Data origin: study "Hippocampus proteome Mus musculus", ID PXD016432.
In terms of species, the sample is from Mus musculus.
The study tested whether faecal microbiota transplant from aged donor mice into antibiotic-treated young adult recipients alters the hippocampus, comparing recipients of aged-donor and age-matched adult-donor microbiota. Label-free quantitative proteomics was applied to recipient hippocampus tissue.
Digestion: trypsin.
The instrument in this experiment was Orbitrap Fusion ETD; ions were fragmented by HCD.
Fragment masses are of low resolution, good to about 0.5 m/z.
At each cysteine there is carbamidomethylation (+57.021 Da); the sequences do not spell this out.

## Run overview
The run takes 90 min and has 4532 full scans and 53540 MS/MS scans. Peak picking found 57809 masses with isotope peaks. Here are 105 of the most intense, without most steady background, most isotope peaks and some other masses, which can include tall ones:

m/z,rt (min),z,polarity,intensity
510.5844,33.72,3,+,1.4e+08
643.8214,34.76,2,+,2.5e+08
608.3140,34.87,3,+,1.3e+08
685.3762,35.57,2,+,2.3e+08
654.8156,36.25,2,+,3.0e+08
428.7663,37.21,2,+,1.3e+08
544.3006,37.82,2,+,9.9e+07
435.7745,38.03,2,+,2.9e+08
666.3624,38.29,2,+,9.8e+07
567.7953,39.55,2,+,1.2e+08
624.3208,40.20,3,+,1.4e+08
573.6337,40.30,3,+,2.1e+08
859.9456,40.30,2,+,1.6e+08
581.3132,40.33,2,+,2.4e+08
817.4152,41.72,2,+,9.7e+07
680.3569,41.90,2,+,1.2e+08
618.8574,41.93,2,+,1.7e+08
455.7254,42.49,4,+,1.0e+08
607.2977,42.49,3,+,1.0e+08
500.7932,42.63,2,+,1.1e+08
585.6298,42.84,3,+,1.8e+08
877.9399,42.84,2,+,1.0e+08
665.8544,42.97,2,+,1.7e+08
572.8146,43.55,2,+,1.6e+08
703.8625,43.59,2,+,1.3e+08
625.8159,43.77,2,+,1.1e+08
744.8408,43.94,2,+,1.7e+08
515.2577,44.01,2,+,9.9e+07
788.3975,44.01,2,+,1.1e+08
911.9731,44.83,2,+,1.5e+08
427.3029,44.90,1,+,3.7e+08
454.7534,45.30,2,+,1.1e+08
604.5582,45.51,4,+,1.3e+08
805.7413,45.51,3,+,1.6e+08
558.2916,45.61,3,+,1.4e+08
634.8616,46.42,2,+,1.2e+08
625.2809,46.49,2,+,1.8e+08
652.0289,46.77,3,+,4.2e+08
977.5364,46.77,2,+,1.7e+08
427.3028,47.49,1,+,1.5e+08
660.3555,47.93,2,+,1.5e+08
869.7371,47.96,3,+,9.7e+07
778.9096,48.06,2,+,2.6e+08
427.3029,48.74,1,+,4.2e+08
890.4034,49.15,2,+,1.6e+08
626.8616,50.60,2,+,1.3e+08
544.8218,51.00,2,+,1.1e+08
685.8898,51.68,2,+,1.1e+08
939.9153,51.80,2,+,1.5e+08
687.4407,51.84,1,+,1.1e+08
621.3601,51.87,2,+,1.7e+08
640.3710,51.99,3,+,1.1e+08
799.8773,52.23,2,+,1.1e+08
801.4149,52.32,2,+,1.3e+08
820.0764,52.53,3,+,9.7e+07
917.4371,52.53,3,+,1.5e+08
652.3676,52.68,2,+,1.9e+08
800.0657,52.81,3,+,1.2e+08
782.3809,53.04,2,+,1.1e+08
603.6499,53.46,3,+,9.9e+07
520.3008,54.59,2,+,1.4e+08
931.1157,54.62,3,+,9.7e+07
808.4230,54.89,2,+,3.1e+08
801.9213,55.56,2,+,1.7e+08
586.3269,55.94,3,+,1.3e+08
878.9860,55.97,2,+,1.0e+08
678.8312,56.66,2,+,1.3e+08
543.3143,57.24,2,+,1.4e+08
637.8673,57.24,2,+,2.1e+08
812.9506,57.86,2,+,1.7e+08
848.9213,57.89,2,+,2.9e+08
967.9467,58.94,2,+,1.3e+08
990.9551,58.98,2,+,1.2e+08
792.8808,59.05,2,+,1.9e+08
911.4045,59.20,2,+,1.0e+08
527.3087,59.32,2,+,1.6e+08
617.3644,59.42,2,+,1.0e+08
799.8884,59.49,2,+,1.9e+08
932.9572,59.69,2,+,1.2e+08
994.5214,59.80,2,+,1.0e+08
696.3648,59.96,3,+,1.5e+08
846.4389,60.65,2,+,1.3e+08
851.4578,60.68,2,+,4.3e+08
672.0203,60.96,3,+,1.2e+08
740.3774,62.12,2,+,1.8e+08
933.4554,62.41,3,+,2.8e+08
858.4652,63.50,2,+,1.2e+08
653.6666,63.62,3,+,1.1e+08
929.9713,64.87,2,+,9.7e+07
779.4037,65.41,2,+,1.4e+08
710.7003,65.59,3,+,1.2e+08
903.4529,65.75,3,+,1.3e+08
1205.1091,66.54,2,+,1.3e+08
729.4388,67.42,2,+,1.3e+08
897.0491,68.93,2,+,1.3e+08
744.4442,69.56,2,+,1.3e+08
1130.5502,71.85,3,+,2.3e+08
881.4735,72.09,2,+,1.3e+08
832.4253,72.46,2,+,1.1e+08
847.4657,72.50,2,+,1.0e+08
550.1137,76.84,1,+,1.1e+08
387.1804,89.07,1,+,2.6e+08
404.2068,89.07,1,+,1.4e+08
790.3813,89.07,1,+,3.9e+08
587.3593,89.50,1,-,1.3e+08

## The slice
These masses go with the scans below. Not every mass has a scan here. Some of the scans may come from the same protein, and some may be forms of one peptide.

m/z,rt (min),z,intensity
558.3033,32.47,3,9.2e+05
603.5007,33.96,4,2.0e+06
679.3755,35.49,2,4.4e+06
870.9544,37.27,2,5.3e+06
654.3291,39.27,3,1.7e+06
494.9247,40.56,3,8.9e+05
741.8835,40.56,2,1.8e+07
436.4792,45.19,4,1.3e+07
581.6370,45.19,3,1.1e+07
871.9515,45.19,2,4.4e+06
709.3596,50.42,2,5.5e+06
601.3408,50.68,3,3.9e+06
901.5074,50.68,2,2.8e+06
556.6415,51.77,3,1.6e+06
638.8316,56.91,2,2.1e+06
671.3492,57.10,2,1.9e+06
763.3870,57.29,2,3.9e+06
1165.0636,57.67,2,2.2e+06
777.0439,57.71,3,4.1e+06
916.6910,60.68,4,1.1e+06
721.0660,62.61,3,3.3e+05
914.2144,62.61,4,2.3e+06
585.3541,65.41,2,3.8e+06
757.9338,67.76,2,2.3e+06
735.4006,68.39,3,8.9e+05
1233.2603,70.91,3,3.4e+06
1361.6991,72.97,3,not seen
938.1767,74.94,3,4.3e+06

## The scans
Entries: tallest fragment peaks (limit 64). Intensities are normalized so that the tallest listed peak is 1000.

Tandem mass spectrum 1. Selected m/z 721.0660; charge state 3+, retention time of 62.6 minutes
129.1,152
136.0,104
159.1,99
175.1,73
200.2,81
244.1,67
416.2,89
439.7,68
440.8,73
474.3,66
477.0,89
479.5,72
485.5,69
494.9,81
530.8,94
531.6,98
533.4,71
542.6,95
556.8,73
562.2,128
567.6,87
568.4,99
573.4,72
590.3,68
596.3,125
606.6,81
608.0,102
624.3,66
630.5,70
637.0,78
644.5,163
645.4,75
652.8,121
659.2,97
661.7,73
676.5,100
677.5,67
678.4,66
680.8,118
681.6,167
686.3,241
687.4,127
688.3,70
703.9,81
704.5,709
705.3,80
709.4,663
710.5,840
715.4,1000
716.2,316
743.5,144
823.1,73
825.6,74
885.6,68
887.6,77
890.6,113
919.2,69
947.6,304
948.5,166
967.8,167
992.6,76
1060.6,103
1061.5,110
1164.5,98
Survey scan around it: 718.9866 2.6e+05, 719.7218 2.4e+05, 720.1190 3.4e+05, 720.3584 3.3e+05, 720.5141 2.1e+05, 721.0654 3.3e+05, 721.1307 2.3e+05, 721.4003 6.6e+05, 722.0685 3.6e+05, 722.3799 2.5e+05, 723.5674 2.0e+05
Matched peaks: 175.1 (y1) | 416.2 (y3) | 644.5 (y5) | 743.5 (y6) | 890.6 (y7) | 947.6 (y8) | 474.3 (y8^2) | 1060.6 (y9) | 530.8 (y9^2) | 967.8 (y17^2) | 494.9 (b9^2) | 608.0 (b11^2) | 200.2 (a2) | 715.4 (precursor-H2O^3) | 645.4 (y5 M+1) | 948.5 (y8 M+1)
Putative peptide: QVGNKTECALLGFVLDLKR, 99%
Protein: Calcium-transporting ATPase (Atp2b3, Q0VF55)

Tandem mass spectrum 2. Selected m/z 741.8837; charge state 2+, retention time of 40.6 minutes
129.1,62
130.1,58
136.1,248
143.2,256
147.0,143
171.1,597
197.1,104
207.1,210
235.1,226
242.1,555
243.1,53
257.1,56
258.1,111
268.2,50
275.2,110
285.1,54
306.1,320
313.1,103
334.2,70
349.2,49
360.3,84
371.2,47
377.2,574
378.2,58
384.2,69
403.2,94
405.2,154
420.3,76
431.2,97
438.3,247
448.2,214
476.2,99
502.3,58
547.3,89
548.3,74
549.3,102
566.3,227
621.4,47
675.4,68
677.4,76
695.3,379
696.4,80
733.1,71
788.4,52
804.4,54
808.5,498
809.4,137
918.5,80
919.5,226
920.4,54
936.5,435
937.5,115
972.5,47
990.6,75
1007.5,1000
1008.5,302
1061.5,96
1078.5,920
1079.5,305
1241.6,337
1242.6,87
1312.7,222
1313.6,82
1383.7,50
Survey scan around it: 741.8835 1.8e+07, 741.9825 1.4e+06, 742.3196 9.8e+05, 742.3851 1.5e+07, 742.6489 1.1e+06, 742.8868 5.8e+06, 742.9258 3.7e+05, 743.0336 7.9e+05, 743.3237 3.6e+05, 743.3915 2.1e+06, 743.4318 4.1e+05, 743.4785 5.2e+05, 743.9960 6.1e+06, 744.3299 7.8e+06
Matched peaks: 147.0 (y1) | 275.2 (y2) | 438.3 (y3) | 566.3 (y4) | 695.3 (y5) | 808.5 (y6) | 936.5 (y7) | 1007.5 (y8) | 1078.5 (y9) | 1241.6 (y10) | 621.4 (y10^2) | 1312.7 (y11) | 1383.7 (y12) | 171.1 (b2) | 242.1 (b3) | 405.2 (b4) | 476.2 (b5) | 547.3 (b6) | 675.4 (b7) | 788.4 (b8) | 129.1 (y1-H2O) | 257.1 (y2-H2O) | 258.1 (y2-NH3) | 420.3 (y3-H2O) | 549.3 (y4-NH3) | 677.4 (y5-H2O) | 918.5 (y7-H2O) | 919.5 (y7-NH3) | 990.6 (y8-NH3) | 1061.5 (y9-NH3) | 143.2 (a2) | 377.2 (a4) | 448.2 (a5) | 733.1 (precursor-H2O^2) | 136.1 (immonium Y) | 696.4 (y5 M+1) | 809.4 (y6 M+1) | 920.4 (y7-NH3 M+1) | 937.5 (y7 M+1) | 1008.5 (y8 M+1) | 1079.5 (y9 M+1) | 1242.6 (y10 M+1) | 1313.6 (y11 M+1)
Putative peptide: VAAYAAQLEQYQK, 99%
Protein: Beta-soluble NSF attachment protein (Napb, P28663)

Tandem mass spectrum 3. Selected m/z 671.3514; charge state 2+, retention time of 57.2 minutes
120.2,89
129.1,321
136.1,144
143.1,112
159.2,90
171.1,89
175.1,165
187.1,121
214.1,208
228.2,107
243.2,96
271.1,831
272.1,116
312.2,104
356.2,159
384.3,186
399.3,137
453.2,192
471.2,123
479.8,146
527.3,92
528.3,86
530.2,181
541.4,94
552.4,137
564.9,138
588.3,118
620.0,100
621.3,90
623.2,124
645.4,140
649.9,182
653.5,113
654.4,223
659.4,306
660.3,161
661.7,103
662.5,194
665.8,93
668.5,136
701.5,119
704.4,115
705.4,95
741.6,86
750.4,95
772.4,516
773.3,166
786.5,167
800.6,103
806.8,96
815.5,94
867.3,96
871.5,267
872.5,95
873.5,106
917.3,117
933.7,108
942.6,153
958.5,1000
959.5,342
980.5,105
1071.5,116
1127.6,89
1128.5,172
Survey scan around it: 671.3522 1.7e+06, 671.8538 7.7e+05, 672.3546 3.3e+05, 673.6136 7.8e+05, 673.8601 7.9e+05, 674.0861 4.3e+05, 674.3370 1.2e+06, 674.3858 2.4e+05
Matched peaks: 175.1 (y1) | 312.2 (y2) | 399.3 (y3) | 530.2 (y4) | 659.4 (y5) | 772.4 (y6) | 871.5 (y7) | 958.5 (y8) | 479.8 (y8^2) | 1071.5 (y9) | 1128.5 (y10) | 564.9 (y10^2) | 214.1 (b2) | 271.1 (b3) | 384.3 (b4) | 471.2 (b5) | 453.2 (b5-H2O) | 243.2 (a3) | 356.2 (a4) | 662.5 (precursor-H2O^2) | 660.3 (y5 M+1) | 773.3 (y6 M+1) | 872.5 (y7 M+1) | 959.5 (y8 M+1)
Putative peptide: [Carbamyl]-GLGISVLEMSHR, 90%
Protein: Phosphoserine aminotransferase (Psat1, Q99K85)

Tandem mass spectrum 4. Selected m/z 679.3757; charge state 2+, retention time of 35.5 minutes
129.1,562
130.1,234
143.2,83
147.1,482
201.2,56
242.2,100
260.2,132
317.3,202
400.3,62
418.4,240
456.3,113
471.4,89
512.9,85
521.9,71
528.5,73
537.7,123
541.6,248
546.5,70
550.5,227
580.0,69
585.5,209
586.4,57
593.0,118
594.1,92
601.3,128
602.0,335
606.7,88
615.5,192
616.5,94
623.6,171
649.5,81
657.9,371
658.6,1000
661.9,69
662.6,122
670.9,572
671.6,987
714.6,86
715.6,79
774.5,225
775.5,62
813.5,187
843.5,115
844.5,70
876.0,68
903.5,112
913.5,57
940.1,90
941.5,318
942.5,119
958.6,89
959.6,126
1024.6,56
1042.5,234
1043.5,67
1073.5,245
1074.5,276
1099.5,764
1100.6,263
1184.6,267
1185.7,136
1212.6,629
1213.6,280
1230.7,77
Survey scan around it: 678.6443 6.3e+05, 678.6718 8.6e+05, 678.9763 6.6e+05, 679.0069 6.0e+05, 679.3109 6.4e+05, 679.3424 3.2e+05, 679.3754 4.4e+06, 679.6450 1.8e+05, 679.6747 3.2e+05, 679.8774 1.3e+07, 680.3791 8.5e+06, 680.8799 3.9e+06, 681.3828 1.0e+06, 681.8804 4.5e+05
Matched peaks: 147.1 (y1) | 615.5 (y5) | 714.6 (y6) | 843.5 (y7) | 958.6 (y8) | 1073.5 (y9) | 601.3 (y10^2) | 400.3 (b3) | 941.5 (y8-NH3) | 1184.6 (y10-NH3) | 129.1 (a1) | 616.5 (y5 M+1) | 844.5 (y7 M+1) | 1185.7 (y10-NH3 M+1)
Putative peptide: [Carbamyl]-LKDDEVAQLRK, 85%; alternatively other, 15%
Protein: L-lactate dehydrogenase B chain (Ldhb, P16125)

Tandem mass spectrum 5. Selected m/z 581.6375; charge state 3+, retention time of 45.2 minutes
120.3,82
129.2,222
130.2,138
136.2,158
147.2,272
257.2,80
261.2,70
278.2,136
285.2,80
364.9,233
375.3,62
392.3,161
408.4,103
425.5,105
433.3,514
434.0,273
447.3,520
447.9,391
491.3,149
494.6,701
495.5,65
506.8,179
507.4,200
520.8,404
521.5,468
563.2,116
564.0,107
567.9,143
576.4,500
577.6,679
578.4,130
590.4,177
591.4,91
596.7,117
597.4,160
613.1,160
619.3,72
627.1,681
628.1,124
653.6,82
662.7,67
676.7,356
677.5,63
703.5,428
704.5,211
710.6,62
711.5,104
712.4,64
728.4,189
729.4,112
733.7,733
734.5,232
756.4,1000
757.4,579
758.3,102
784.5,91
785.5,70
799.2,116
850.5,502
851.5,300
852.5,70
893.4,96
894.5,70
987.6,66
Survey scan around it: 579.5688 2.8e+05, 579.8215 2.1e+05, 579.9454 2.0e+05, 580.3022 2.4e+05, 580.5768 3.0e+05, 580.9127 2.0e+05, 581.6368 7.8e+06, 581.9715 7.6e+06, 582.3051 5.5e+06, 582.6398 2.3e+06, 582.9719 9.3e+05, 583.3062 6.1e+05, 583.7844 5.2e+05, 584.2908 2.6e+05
Matched peaks: 147.2 (y1) | 278.2 (y2) | 392.3 (y3) | 491.3 (y4) | 590.4 (y5) | 703.5 (y6) | 850.5 (y7) | 987.6 (y8) | 494.6 (y8^2) | 563.2 (y9^2) | 433.3 (b3) | 619.3 (b4) | 756.4 (b5) | 893.4 (b6) | 447.3 (b6^2) | 520.8 (b7^2) | 577.6 (b8^2) | 627.1 (b9^2) | 676.7 (b10^2) | 733.7 (b11^2) | 799.2 (b12^2) | 129.2 (y1-H2O) | 261.2 (y2-NH3) | 375.3 (y3-NH3) | 711.5 (y11-H2O^2) | 728.4 (a5) | 704.5 (y6 M+1) | 757.4 (b5 M+1) | 851.5 (y7 M+1) | 894.5 (b6 M+1)
Putative peptide: FREWHHFLVVNMK, 99%
Protein: Phosphatidylethanolamine-binding protein 1 (Pebp1, P70296)

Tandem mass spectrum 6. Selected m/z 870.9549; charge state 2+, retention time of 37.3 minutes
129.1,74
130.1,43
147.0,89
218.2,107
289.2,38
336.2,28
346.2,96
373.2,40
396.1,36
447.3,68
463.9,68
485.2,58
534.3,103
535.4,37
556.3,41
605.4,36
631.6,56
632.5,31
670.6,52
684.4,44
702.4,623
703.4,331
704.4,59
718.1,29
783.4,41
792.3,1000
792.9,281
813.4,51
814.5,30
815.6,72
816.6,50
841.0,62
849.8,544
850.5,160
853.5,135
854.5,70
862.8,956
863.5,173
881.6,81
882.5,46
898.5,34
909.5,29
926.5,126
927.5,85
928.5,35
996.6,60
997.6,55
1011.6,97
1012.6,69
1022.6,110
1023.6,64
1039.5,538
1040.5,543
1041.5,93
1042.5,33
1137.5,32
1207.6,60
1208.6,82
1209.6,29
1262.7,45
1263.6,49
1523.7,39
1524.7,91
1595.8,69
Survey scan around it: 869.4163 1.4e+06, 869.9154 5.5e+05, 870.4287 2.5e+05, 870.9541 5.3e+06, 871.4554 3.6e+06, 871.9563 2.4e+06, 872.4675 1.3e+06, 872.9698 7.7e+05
Matched peaks: no ion series assigned
Putative peptide: unknown

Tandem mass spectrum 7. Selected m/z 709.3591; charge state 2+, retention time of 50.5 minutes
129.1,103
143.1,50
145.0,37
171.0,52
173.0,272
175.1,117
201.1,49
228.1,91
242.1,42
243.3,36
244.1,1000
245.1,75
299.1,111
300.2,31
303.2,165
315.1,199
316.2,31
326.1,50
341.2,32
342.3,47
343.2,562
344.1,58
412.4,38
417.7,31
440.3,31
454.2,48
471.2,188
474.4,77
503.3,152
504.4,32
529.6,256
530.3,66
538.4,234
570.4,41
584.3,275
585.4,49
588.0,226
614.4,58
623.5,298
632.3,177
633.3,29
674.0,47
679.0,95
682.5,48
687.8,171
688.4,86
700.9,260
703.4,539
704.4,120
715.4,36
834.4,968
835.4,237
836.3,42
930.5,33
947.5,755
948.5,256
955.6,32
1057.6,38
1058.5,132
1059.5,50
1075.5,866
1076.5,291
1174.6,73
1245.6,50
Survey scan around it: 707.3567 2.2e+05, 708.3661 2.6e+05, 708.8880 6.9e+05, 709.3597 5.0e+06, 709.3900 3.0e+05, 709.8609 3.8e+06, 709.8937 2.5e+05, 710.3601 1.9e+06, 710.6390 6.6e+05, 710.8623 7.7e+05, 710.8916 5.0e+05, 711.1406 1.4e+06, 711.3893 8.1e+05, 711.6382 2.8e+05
Matched peaks: 175.1 (y1) | 303.2 (y2) | 503.3 (y4) | 632.3 (y5) | 703.4 (y6) | 834.4 (y7) | 417.7 (y7^2) | 947.5 (y8) | 474.4 (y8^2) | 1075.5 (y9) | 538.4 (y9^2) | 1174.6 (y10) | 588.0 (y10^2) | 1245.6 (y11) | 623.5 (y11^2) | 173.0 (b1) | 244.1 (b2) | 343.2 (b3) | 471.2 (b4) | 584.3 (b5) | 715.4 (b6) | 930.5 (y8-NH3) | 1057.6 (y9-H2O) | 1058.5 (y9-NH3) | 326.1 (b3-NH3) | 454.2 (b4-NH3) | 145.0 (a1) | 315.1 (a3) | 504.4 (y4 M+1) | 585.4 (b5 M+1) | 633.3 (y5 M+1) | 704.4 (y6 M+1) | 835.4 (y7 M+1) | 948.5 (y8 M+1) | 1059.5 (y9-NH3 M+1) | 1076.5 (y9 M+1)
Putative peptide: [Carbamyl]-EAVQLMAEAEKR, 90%
Protein: Beta-soluble NSF attachment protein (Napb, P28663)

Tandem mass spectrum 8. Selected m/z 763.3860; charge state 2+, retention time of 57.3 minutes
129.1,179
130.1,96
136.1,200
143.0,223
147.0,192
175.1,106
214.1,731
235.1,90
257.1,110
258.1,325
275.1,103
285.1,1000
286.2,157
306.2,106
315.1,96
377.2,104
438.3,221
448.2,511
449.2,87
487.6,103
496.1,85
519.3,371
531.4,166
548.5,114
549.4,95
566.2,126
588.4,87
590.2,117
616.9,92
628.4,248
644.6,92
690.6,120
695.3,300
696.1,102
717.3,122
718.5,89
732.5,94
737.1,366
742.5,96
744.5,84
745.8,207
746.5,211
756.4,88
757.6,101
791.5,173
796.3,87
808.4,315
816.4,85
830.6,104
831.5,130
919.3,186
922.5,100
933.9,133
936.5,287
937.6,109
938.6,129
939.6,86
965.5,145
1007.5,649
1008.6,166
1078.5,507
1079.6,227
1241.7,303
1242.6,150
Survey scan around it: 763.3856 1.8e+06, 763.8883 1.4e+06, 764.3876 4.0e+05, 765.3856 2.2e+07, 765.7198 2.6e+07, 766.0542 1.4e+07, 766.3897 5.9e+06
Compared with scan 2, this peptide measures about 43.00 Da heavier. The peaks in common include scan 2's y3, y4, y5, y6, y7, y8, y9 and y10. Moved by the same mass: scan 2's b2 to 214.1, b3 to 285.1, b4 to 448.2, b5 to 519.3, b6 to 590.2.
Matched peaks: 147.0 (y1) | 275.1 (y2) | 438.3 (y3) | 566.2 (y4) | 695.3 (y5) | 808.4 (y6) | 936.5 (y7) | 1007.5 (y8) | 1078.5 (y9) | 1241.7 (y10) | 143.0 (b1) | 214.1 (b2) | 285.1 (b3) | 448.2 (b4) | 519.3 (b5) | 590.2 (b6) | 831.5 (b8) | 258.1 (y2-NH3) | 257.1 (a3 or y2-H2O) | 136.1 (immonium Y) | 449.2 (b4 M+1) | 696.1 (y5 M+1) | 937.6 (y7 M+1) | 1008.6 (y8 M+1) | 1079.6 (y9 M+1) | 1242.6 (y10 M+1)
Putative peptide: [Carbamyl]-VAAYAAQLEQYQK, 90%
Protein: Beta-soluble NSF attachment protein (Napb, P28663)

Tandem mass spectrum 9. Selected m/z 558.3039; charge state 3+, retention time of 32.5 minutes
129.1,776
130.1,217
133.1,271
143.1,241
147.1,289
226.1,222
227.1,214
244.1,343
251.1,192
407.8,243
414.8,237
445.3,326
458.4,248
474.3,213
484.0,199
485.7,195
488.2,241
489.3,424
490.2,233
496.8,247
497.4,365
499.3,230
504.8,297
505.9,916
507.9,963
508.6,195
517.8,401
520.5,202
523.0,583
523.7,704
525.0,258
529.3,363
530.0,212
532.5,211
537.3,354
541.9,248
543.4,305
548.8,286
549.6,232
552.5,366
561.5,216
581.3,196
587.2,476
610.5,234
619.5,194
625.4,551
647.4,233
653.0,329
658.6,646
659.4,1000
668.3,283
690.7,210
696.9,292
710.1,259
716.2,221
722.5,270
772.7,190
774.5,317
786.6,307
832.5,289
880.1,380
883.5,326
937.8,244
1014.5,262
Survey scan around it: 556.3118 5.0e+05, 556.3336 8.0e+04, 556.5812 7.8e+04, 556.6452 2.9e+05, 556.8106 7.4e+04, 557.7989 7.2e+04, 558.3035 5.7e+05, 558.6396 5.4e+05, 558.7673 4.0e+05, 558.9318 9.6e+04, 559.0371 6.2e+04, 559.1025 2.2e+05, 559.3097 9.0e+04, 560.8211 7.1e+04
Matched peaks: no ion series assigned
Putative peptide: no confident match

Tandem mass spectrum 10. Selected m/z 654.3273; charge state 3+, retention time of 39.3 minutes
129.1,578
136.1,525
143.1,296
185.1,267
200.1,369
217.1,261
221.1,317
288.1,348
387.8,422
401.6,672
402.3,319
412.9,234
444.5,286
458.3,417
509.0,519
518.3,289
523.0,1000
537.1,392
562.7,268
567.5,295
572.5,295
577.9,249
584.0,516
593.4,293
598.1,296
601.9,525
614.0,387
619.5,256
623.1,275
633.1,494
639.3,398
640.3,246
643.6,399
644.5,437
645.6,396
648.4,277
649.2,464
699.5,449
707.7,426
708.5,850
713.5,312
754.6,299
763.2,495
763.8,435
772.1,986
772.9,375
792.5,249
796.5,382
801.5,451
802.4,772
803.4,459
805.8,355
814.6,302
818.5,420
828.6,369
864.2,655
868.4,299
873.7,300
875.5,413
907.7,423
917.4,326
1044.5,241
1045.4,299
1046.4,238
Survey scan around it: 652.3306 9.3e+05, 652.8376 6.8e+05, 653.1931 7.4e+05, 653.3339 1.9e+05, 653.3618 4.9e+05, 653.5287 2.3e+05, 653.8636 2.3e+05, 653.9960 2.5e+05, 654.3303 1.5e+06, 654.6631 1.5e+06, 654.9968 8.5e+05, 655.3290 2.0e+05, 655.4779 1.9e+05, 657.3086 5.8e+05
Matched peaks: 1044.5 (y8) | 523.0 (y8^2) | 917.4 (b9) | 1045.4 (b10) | 707.7 (b13^2) | 828.6 (b15^2) | 288.1 (y2-H2O) | 648.4 (precursor-H2O^3) | 1046.4 (b10 M+1)
Putative peptide: ATQPSMEATQLVRNQMR, 40%; alternatively ESKKENQAPEEAGTSGLGK as its M+1 isotope, 5%; alternatively other, 55%
Protein: Zinc finger protein 329 (Znf329, Q6GQR8), if the peptide is right

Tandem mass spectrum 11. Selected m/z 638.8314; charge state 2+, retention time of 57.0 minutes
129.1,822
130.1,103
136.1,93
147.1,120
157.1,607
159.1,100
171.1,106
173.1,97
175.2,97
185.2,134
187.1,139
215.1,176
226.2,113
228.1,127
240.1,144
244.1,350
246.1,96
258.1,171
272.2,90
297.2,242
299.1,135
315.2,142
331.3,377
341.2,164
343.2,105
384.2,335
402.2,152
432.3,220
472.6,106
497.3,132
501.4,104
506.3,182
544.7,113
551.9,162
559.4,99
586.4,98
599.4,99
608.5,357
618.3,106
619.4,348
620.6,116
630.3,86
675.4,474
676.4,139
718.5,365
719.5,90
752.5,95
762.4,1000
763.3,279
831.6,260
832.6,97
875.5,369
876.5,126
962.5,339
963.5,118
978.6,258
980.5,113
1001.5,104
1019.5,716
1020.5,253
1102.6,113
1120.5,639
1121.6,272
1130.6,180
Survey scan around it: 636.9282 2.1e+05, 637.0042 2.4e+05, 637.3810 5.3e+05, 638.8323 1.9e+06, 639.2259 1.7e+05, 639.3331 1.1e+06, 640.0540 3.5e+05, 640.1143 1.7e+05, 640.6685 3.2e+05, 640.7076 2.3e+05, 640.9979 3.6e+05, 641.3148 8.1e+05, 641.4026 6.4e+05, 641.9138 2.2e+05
Matched peaks: 147.1 (y1) | 244.1 (y2) | 331.3 (y3) | 432.3 (y4) | 618.3 (y5) | 675.4 (y6) | 762.4 (y7) | 875.5 (y8) | 962.5 (y9) | 1019.5 (y10) | 1120.5 (y11) | 157.1 (b1) | 258.1 (b2) | 315.2 (b3) | 402.2 (b4) | 1130.6 (b11) | 226.2 (y2-H2O) | 1001.5 (y10-H2O) | 240.1 (b2-H2O) | 297.2 (b3-H2O) | 384.2 (b4-H2O) | 497.3 (b5-H2O) | 129.1 (a1) | 1102.6 (y11-H2O or a11) | 159.1 (immonium W) | 676.4 (y6 M+1) | 763.3 (y7 M+1) | 876.5 (y8 M+1) | 963.5 (y9 M+1) | 1020.5 (y10 M+1) | 1121.6 (y11 M+1)
Putative peptide: [Carbamyl]-LTGSLSGWTSPK, 85%; alternatively other, 15%
Protein: Aconitate hydratase, mitochondrial (Aco2, Q99KI0)

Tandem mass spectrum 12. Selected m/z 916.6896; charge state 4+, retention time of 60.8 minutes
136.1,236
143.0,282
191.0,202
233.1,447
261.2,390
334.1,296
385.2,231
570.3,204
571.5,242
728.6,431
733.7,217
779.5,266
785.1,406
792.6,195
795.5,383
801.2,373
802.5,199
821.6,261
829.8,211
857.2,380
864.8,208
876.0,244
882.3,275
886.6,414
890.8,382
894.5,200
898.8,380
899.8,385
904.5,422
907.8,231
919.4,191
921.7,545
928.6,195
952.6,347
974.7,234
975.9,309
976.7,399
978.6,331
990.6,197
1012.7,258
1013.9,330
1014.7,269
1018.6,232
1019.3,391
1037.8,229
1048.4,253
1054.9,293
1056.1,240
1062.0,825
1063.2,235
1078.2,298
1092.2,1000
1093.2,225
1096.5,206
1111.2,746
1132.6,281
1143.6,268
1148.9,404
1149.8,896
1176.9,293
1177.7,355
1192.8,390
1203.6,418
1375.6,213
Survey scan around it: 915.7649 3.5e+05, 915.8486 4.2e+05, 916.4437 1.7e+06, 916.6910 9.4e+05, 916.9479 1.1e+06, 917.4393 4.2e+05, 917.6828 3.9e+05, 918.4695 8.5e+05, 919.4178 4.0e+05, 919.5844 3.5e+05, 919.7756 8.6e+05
Matched peaks: 385.2 (y3) | 898.8 (y8) | 570.3 (y10^2) | 921.7 (y16^2) | 1013.9 (y18^2) | 1176.9 (y21^2) | 785.1 (y21^3) | 1018.6 (y27^3) | 1062.0 (y28^3) | 1148.9 (y30^3) | 1192.8 (y31^3) | 334.1 (b3) | 975.9 (b17^2) | 191.0 (a2) | 857.2 (y15^2 or y23^3)
Putative peptide: SMDFEEAERSEPTQALELTEDDIKEDGIVPLR as its M+1 isotope, 55%; alternatively other, 45%
Protein: Thioredoxin-like protein 1 (Txnl1, Q8CDN6), if the peptide is right

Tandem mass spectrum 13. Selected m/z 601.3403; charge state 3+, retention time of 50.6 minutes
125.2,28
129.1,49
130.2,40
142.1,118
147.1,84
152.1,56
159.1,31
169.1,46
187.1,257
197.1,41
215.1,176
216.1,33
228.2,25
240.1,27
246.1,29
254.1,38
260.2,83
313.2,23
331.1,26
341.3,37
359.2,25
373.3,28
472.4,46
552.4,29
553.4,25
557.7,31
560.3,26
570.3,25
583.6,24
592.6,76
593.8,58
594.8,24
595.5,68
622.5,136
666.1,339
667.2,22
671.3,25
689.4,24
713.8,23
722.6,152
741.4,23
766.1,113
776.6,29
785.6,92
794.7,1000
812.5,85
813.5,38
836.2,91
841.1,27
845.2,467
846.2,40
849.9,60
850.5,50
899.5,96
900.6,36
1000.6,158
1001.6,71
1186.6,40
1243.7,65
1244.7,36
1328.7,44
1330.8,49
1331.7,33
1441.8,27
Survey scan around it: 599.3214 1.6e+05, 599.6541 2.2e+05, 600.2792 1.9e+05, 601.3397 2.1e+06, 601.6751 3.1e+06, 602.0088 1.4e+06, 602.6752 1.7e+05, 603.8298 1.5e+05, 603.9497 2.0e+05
Matched peaks: 147.1 (y1) | 260.2 (y2) | 373.3 (y3) | 812.5 (y7) | 899.5 (y8) | 1000.6 (y9) | 1186.6 (y10) | 1243.7 (y11) | 622.5 (y11^2) | 722.6 (y13^2) | 766.1 (y14^2) | 794.7 (y15^2) | 845.2 (y16^2) | 215.1 (b2) | 359.2 (b4) | 129.1 (y1-H2O) | 570.3 (y5-NH3) | 785.6 (y15-H2O^2) | 836.2 (y16-H2O^2) | 197.1 (b2-H2O) | 254.1 (b3-H2O) | 341.3 (b4-H2O) | 187.1 (a2 or y3^2) | 666.1 (y12^2 or b13^2) | 159.1 (immonium W) | 813.5 (y7 M+1) | 900.6 (y8 M+1) | 1001.6 (y9 M+1) | 1244.7 (y11 M+1)
Putative peptide: LTGSLSGWTSPKDVILK, 99%
Protein: Aconitate hydratase, mitochondrial (Aco2, Q99KI0)

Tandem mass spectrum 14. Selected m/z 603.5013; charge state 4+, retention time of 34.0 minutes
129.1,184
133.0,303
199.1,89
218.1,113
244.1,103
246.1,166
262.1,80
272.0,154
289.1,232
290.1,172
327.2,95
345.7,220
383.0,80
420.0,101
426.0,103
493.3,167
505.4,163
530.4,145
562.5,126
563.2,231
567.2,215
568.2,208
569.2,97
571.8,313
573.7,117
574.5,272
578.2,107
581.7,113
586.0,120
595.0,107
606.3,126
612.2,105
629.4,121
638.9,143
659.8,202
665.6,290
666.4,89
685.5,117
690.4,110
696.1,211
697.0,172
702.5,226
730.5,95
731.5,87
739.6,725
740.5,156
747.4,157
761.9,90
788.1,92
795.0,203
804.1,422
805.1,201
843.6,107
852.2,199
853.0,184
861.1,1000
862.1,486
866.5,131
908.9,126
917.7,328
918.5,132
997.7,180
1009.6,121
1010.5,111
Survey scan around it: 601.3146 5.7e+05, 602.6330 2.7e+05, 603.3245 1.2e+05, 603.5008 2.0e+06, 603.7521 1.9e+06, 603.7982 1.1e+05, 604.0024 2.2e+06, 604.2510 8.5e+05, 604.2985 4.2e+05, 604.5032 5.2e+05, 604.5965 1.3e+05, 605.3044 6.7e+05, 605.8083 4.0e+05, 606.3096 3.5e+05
Matched peaks: 690.4 (y5) | 1009.6 (y8) | 505.4 (y8^2) | 739.6 (y12^2) | 917.7 (y15^2) | 997.7 (y16^2) | 289.1 (b3) | 578.2 (b5) | 129.1 (b2 or y1-H2O) | 730.5 (b13^2 or y12-H2O^2) | 804.1 (y13^2 or b14^2) | 861.1 (y14^2 or b15^2)
Putative peptide: AGCECLNESDEHGFDNCLRK, 99%
Protein: Thioredoxin-like protein 1 (Txnl1, Q8CDN6)

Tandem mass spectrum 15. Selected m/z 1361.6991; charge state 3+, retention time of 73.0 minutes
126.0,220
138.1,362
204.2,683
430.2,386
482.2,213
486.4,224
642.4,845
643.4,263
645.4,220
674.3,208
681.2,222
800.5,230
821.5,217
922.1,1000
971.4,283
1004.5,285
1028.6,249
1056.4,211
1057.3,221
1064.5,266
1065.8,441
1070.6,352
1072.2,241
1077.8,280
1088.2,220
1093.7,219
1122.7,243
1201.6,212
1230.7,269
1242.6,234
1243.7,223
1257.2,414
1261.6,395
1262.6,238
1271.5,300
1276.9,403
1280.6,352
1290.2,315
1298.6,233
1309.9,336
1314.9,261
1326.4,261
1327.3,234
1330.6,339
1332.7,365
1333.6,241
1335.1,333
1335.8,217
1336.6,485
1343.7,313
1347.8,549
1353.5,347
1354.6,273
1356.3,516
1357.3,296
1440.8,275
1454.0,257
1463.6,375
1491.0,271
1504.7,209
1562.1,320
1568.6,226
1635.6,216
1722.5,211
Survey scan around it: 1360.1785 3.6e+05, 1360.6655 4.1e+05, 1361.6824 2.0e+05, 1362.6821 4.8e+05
Matched peaks: no ion series assigned
Putative peptide: unidentified

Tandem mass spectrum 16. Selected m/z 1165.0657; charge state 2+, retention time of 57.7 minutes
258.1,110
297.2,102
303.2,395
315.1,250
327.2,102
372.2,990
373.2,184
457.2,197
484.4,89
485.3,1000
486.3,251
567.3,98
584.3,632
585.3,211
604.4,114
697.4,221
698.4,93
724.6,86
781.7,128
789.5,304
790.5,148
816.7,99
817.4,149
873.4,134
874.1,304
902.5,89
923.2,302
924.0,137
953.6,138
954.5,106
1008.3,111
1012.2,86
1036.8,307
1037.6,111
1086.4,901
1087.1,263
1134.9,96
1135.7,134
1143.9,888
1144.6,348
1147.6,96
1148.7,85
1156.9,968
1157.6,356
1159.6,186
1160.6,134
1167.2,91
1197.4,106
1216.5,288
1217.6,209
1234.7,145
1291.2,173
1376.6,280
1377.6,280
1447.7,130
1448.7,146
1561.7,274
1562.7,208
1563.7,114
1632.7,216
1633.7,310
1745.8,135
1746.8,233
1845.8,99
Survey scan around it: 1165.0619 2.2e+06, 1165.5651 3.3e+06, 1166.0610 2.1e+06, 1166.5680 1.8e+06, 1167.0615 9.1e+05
Matched peaks: 303.2 (y2) | 604.4 (y4) | 789.5 (y6) | 902.5 (y7) | 1159.6 (y9) | 1216.5 (y10) | 1376.6 (y11) | 1447.7 (y12) | 724.6 (y12^2) | 1561.7 (y13) | 781.7 (y13^2) | 1632.7 (y14) | 1745.8 (y15) | 873.4 (y15^2) | 923.2 (y16^2) | 1008.3 (y18^2) | 1036.8 (y19^2) | 1086.4 (y20^2) | 258.1 (b2) | 315.1 (b3) | 372.2 (b4) | 485.3 (b5) | 584.3 (b6) | 697.4 (b7) | 953.6 (b10) | 297.2 (b3-H2O) | 567.3 (b6-NH3) | 457.2 (a5) | 1156.9 (precursor-NH3^2) | 373.2 (b4 M+1) | 486.3 (b5 M+1) | 585.3 (b6 M+1) | 698.4 (b7 M+1) | 790.5 (y6 M+1) | 954.5 (b10 M+1) | 1160.6 (y9 M+1) | 1217.6 (y10 M+1) | 1377.6 (y11 M+1) | 1448.7 (y12 M+1) | 1562.7 (y13 M+1)
Putative peptide: [Carbamyl]-DVGGIVLANACGPCIGQWDRK, 85%; alternatively other, 15%
Protein: Aconitate hydratase, mitochondrial (Aco2, Q99KI0)

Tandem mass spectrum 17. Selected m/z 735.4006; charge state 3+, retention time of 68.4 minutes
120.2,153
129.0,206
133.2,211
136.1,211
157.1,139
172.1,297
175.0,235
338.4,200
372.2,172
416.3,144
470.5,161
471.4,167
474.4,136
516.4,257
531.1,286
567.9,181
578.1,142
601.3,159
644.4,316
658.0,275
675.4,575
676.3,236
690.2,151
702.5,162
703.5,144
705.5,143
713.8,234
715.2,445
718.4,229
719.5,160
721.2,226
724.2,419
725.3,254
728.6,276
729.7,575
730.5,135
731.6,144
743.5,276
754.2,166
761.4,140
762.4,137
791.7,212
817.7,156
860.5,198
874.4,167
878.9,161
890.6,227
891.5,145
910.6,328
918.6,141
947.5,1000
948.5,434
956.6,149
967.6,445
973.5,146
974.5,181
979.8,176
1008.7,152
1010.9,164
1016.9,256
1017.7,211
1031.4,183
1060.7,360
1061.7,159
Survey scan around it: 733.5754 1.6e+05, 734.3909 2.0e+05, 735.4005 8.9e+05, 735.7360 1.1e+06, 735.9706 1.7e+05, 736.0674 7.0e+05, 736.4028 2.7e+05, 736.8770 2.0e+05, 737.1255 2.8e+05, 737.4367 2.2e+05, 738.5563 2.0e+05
Relative to scan 1, this peptide measures about 43.00 Da heavier. The peaks in common include that scan's y5, y6, y7, y8, y8^2, y9, y9^2 and y17^2. Shifted by that mass, divided by the ion's charge: scan 1's b9^2 to 516.4.
Matched peaks: 175.0 (y1) | 416.3 (y3) | 644.4 (y5) | 743.5 (y6) | 372.2 (y6^2) | 890.6 (y7) | 947.5 (y8) | 474.4 (y8^2) | 1060.7 (y9) | 531.1 (y9^2) | 967.6 (y17^2) | 1016.9 (y18^2) | 172.1 (b1) | 1031.4 (b9) | 516.4 (b9^2) | 658.0 (b12^2) | 731.6 (b13^2) | 157.1 (y1-H2O) | 729.7 (precursor-H2O^3) | 120.2 (immonium F) | 891.5 (y7 M+1) | 948.5 (y8 M+1) | 1061.7 (y9 M+1)
Putative peptide: [Carbamyl]-QVGNKTECALLGFVLDLKR, 90%
Protein: Calcium-transporting ATPase (Atp2b3, Q0VF55)

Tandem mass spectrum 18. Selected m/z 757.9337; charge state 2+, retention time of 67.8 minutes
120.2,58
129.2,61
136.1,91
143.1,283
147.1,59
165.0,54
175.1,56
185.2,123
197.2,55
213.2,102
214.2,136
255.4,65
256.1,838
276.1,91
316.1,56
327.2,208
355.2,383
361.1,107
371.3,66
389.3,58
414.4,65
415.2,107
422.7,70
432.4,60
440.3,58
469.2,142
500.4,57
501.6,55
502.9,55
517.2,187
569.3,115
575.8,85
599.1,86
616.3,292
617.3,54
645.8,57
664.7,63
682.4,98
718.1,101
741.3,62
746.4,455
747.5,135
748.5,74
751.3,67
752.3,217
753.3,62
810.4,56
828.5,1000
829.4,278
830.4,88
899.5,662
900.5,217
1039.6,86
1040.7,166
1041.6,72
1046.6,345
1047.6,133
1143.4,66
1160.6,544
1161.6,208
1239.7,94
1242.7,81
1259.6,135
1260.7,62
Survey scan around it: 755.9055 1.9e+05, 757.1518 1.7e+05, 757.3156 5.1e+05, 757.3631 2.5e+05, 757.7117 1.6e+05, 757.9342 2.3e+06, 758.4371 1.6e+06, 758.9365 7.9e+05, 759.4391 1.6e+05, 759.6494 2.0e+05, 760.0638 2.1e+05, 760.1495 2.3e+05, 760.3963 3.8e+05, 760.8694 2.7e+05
Matched peaks: 147.1 (y1) | 389.3 (y3) | 517.2 (y4) | 828.5 (y7) | 415.2 (y7^2) | 899.5 (y8) | 1046.6 (y9) | 1160.6 (y10) | 1259.6 (y11) | 143.1 (b1) | 256.1 (b2) | 355.2 (b3) | 469.2 (b4) | 616.3 (b5) | 129.2 (y1-H2O) | 371.3 (y3-H2O) | 810.4 (y7-H2O) | 1242.7 (y11-NH3) | 327.2 (a3) | 120.2 (immonium F) | 617.3 (b5 M+1) | 829.4 (y7 M+1) | 900.5 (y8 M+1) | 1047.6 (y9 M+1) | 1161.6 (y10 M+1) | 1260.7 (y11 M+1)
Putative peptide: [Carbamyl]-VIVNFAPTIQEIK, 90%
Protein: Neuronal growth regulator 1 (Negr1, Q80Z24)

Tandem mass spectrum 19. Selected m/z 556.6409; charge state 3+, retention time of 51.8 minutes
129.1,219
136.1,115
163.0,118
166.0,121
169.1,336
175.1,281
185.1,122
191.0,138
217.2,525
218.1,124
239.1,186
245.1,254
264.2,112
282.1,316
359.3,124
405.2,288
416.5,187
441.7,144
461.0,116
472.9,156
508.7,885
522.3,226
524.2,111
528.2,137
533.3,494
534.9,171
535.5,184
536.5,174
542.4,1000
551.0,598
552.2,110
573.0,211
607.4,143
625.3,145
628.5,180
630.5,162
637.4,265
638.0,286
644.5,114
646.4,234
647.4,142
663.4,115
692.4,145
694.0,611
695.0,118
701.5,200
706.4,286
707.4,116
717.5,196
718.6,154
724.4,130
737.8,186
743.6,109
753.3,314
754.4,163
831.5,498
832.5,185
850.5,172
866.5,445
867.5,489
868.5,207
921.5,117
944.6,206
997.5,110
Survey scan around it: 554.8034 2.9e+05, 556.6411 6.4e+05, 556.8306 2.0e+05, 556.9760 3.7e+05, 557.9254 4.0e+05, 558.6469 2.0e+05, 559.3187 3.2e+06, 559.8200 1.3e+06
Matched peaks: 175.1 (y1) | 405.2 (y3) | 533.3 (y4) | 646.4 (y5) | 717.5 (y6) | 359.3 (y6^2) | 831.5 (y7) | 416.5 (y7^2) | 944.6 (y8) | 472.9 (y8^2) | 522.3 (y9^2) | 573.0 (y10^2) | 637.4 (y11^2) | 694.0 (y12^2) | 508.7 (y13^3) | 282.1 (b2) | 524.2 (b4) | 625.3 (b5) | 724.4 (b6) | 264.2 (b2-H2O) | 706.4 (b6-H2O) | 551.0 (precursor-H2O^3) | 707.4 (b6-H2O M+1) | 832.5 (y7 M+1)
Putative peptide: [Carbamyl]-THIETVINALKTER, 75%; alternatively other, 25%
Protein: AP-2 complex subunit alpha-2 (Ap2a2, P17427), if the peptide is right

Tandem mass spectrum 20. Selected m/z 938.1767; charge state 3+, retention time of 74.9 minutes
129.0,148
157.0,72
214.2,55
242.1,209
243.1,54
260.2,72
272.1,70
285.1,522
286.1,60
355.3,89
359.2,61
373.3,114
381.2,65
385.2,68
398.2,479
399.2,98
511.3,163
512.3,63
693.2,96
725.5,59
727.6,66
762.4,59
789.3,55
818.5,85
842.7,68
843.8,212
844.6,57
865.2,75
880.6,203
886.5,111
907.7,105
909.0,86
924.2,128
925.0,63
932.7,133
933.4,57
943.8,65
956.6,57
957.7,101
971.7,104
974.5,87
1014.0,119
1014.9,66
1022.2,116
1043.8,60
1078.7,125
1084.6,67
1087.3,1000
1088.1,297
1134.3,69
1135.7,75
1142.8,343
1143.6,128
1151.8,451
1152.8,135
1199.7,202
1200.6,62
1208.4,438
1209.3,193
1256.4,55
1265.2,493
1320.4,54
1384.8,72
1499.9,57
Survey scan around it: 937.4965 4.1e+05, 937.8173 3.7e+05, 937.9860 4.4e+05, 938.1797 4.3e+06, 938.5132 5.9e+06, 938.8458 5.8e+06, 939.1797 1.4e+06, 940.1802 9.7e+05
Matched peaks: 260.2 (y2) | 373.3 (y3) | 727.6 (y6) | 842.7 (y7) | 971.7 (y8) | 1084.6 (y9) | 1199.7 (y10) | 1384.8 (y12) | 693.2 (y12^2) | 1499.9 (y13) | 907.7 (y15^2) | 1087.3 (y18^2) | 1151.8 (y19^2) | 1208.4 (y20^2) | 886.5 (y22^3) | 157.0 (b1) | 285.1 (b2) | 398.2 (b3) | 511.3 (b4) | 242.1 (y2-H2O) | 355.3 (y3-H2O) | 1142.8 (y19-H2O^2) | 381.2 (b3-NH3) | 129.0 (a1 or y1-H2O) | 843.8 (y14^2 or y21^3) | 399.2 (b3 M+1) | 512.3 (b4 M+1) | 1200.6 (y10 M+1)
Putative peptide: [Carbamyl]-LQLLEPFDKWDGKDLEDLQILIK, 90%
Protein: Aconitate hydratase, mitochondrial (Aco2, Q99KI0)

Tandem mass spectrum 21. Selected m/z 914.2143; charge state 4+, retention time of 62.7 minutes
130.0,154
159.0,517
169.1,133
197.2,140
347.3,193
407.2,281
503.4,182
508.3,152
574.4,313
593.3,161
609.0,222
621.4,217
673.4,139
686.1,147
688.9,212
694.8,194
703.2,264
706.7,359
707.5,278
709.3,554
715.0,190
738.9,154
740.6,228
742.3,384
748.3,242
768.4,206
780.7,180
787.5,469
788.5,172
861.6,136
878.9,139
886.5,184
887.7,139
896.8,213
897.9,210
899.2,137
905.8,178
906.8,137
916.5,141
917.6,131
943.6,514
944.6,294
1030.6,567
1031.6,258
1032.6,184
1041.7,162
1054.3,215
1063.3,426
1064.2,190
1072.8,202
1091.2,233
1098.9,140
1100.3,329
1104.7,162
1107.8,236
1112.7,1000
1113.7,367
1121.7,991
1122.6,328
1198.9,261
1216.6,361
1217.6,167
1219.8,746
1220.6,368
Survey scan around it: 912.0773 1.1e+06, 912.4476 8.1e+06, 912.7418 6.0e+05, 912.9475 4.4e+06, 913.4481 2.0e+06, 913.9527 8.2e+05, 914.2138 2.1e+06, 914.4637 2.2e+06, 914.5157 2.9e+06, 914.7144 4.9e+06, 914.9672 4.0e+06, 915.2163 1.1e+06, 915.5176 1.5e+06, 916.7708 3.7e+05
Matched peaks: no ion series assigned
Putative peptide: unassigned

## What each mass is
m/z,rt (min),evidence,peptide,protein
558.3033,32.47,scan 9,unknown,-
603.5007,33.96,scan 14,AGCECLNESDEHGFDNCLRK,Txnl1
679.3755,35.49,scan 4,[Carbamyl]-LKDDEVAQLRK,Ldhb
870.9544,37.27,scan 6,unknown,-
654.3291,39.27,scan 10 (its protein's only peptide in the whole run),ATQPSMEATQLVRNQMR (only a guess),"Znf329, if the peptide is right (rests on one peptide)"
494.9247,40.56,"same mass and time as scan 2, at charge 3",VAAYAAQLEQYQK,Napb
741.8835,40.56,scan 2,VAAYAAQLEQYQK,Napb
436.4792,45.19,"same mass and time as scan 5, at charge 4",FREWHHFLVVNMK,Pebp1
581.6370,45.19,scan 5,FREWHHFLVVNMK,Pebp1
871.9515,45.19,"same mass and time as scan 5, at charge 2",FREWHHFLVVNMK,Pebp1
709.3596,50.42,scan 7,[Carbamyl]-EAVQLMAEAEKR,Napb
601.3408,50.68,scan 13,LTGSLSGWTSPKDVILK,Aco2
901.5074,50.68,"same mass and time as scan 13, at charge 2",LTGSLSGWTSPKDVILK,Aco2
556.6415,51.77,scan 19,[Carbamyl]-THIETVINALKTER (uncertain),"Ap2a2, if the peptide is right"
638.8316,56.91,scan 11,[Carbamyl]-LTGSLSGWTSPK,Aco2
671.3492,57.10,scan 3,[Carbamyl]-GLGISVLEMSHR,Psat1
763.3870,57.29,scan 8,[Carbamyl]-VAAYAAQLEQYQK,Napb
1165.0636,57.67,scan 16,[Carbamyl]-DVGGIVLANACGPCIGQWDRK,Aco2
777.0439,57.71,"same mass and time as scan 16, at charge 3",[Carbamyl]-DVGGIVLANACGPCIGQWDRK,Aco2
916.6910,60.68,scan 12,SMDFEEAERSEPTQALELTEDDIKEDGIVPLR as its M+1 isotope (uncertain),"Txnl1, if the peptide is right"
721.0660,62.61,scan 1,QVGNKTECALLGFVLDLKR,Atp2b3
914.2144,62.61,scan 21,unknown,-
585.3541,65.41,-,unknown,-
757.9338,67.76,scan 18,[Carbamyl]-VIVNFAPTIQEIK,Negr1
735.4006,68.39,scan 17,[Carbamyl]-QVGNKTECALLGFVLDLKR,Atp2b3
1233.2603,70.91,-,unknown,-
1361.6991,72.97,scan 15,unknown,-
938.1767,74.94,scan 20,[Carbamyl]-LQLLEPFDKWDGKDLEDLQILIK,Aco2

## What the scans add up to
- Scans 2, 7 and 8: 2 peptides of Beta-soluble NSF attachment protein (Napb, P28663). These scans cover residues 9-20 and 168-180 of its 298 residues.
- Scans 11, 13, 16 and 20: 4 peptides of Aconitate hydratase, mitochondrial (Aco2, Q99KI0). These scans cover residues 234-250, 438-458 and 565-587 of its 780 residues.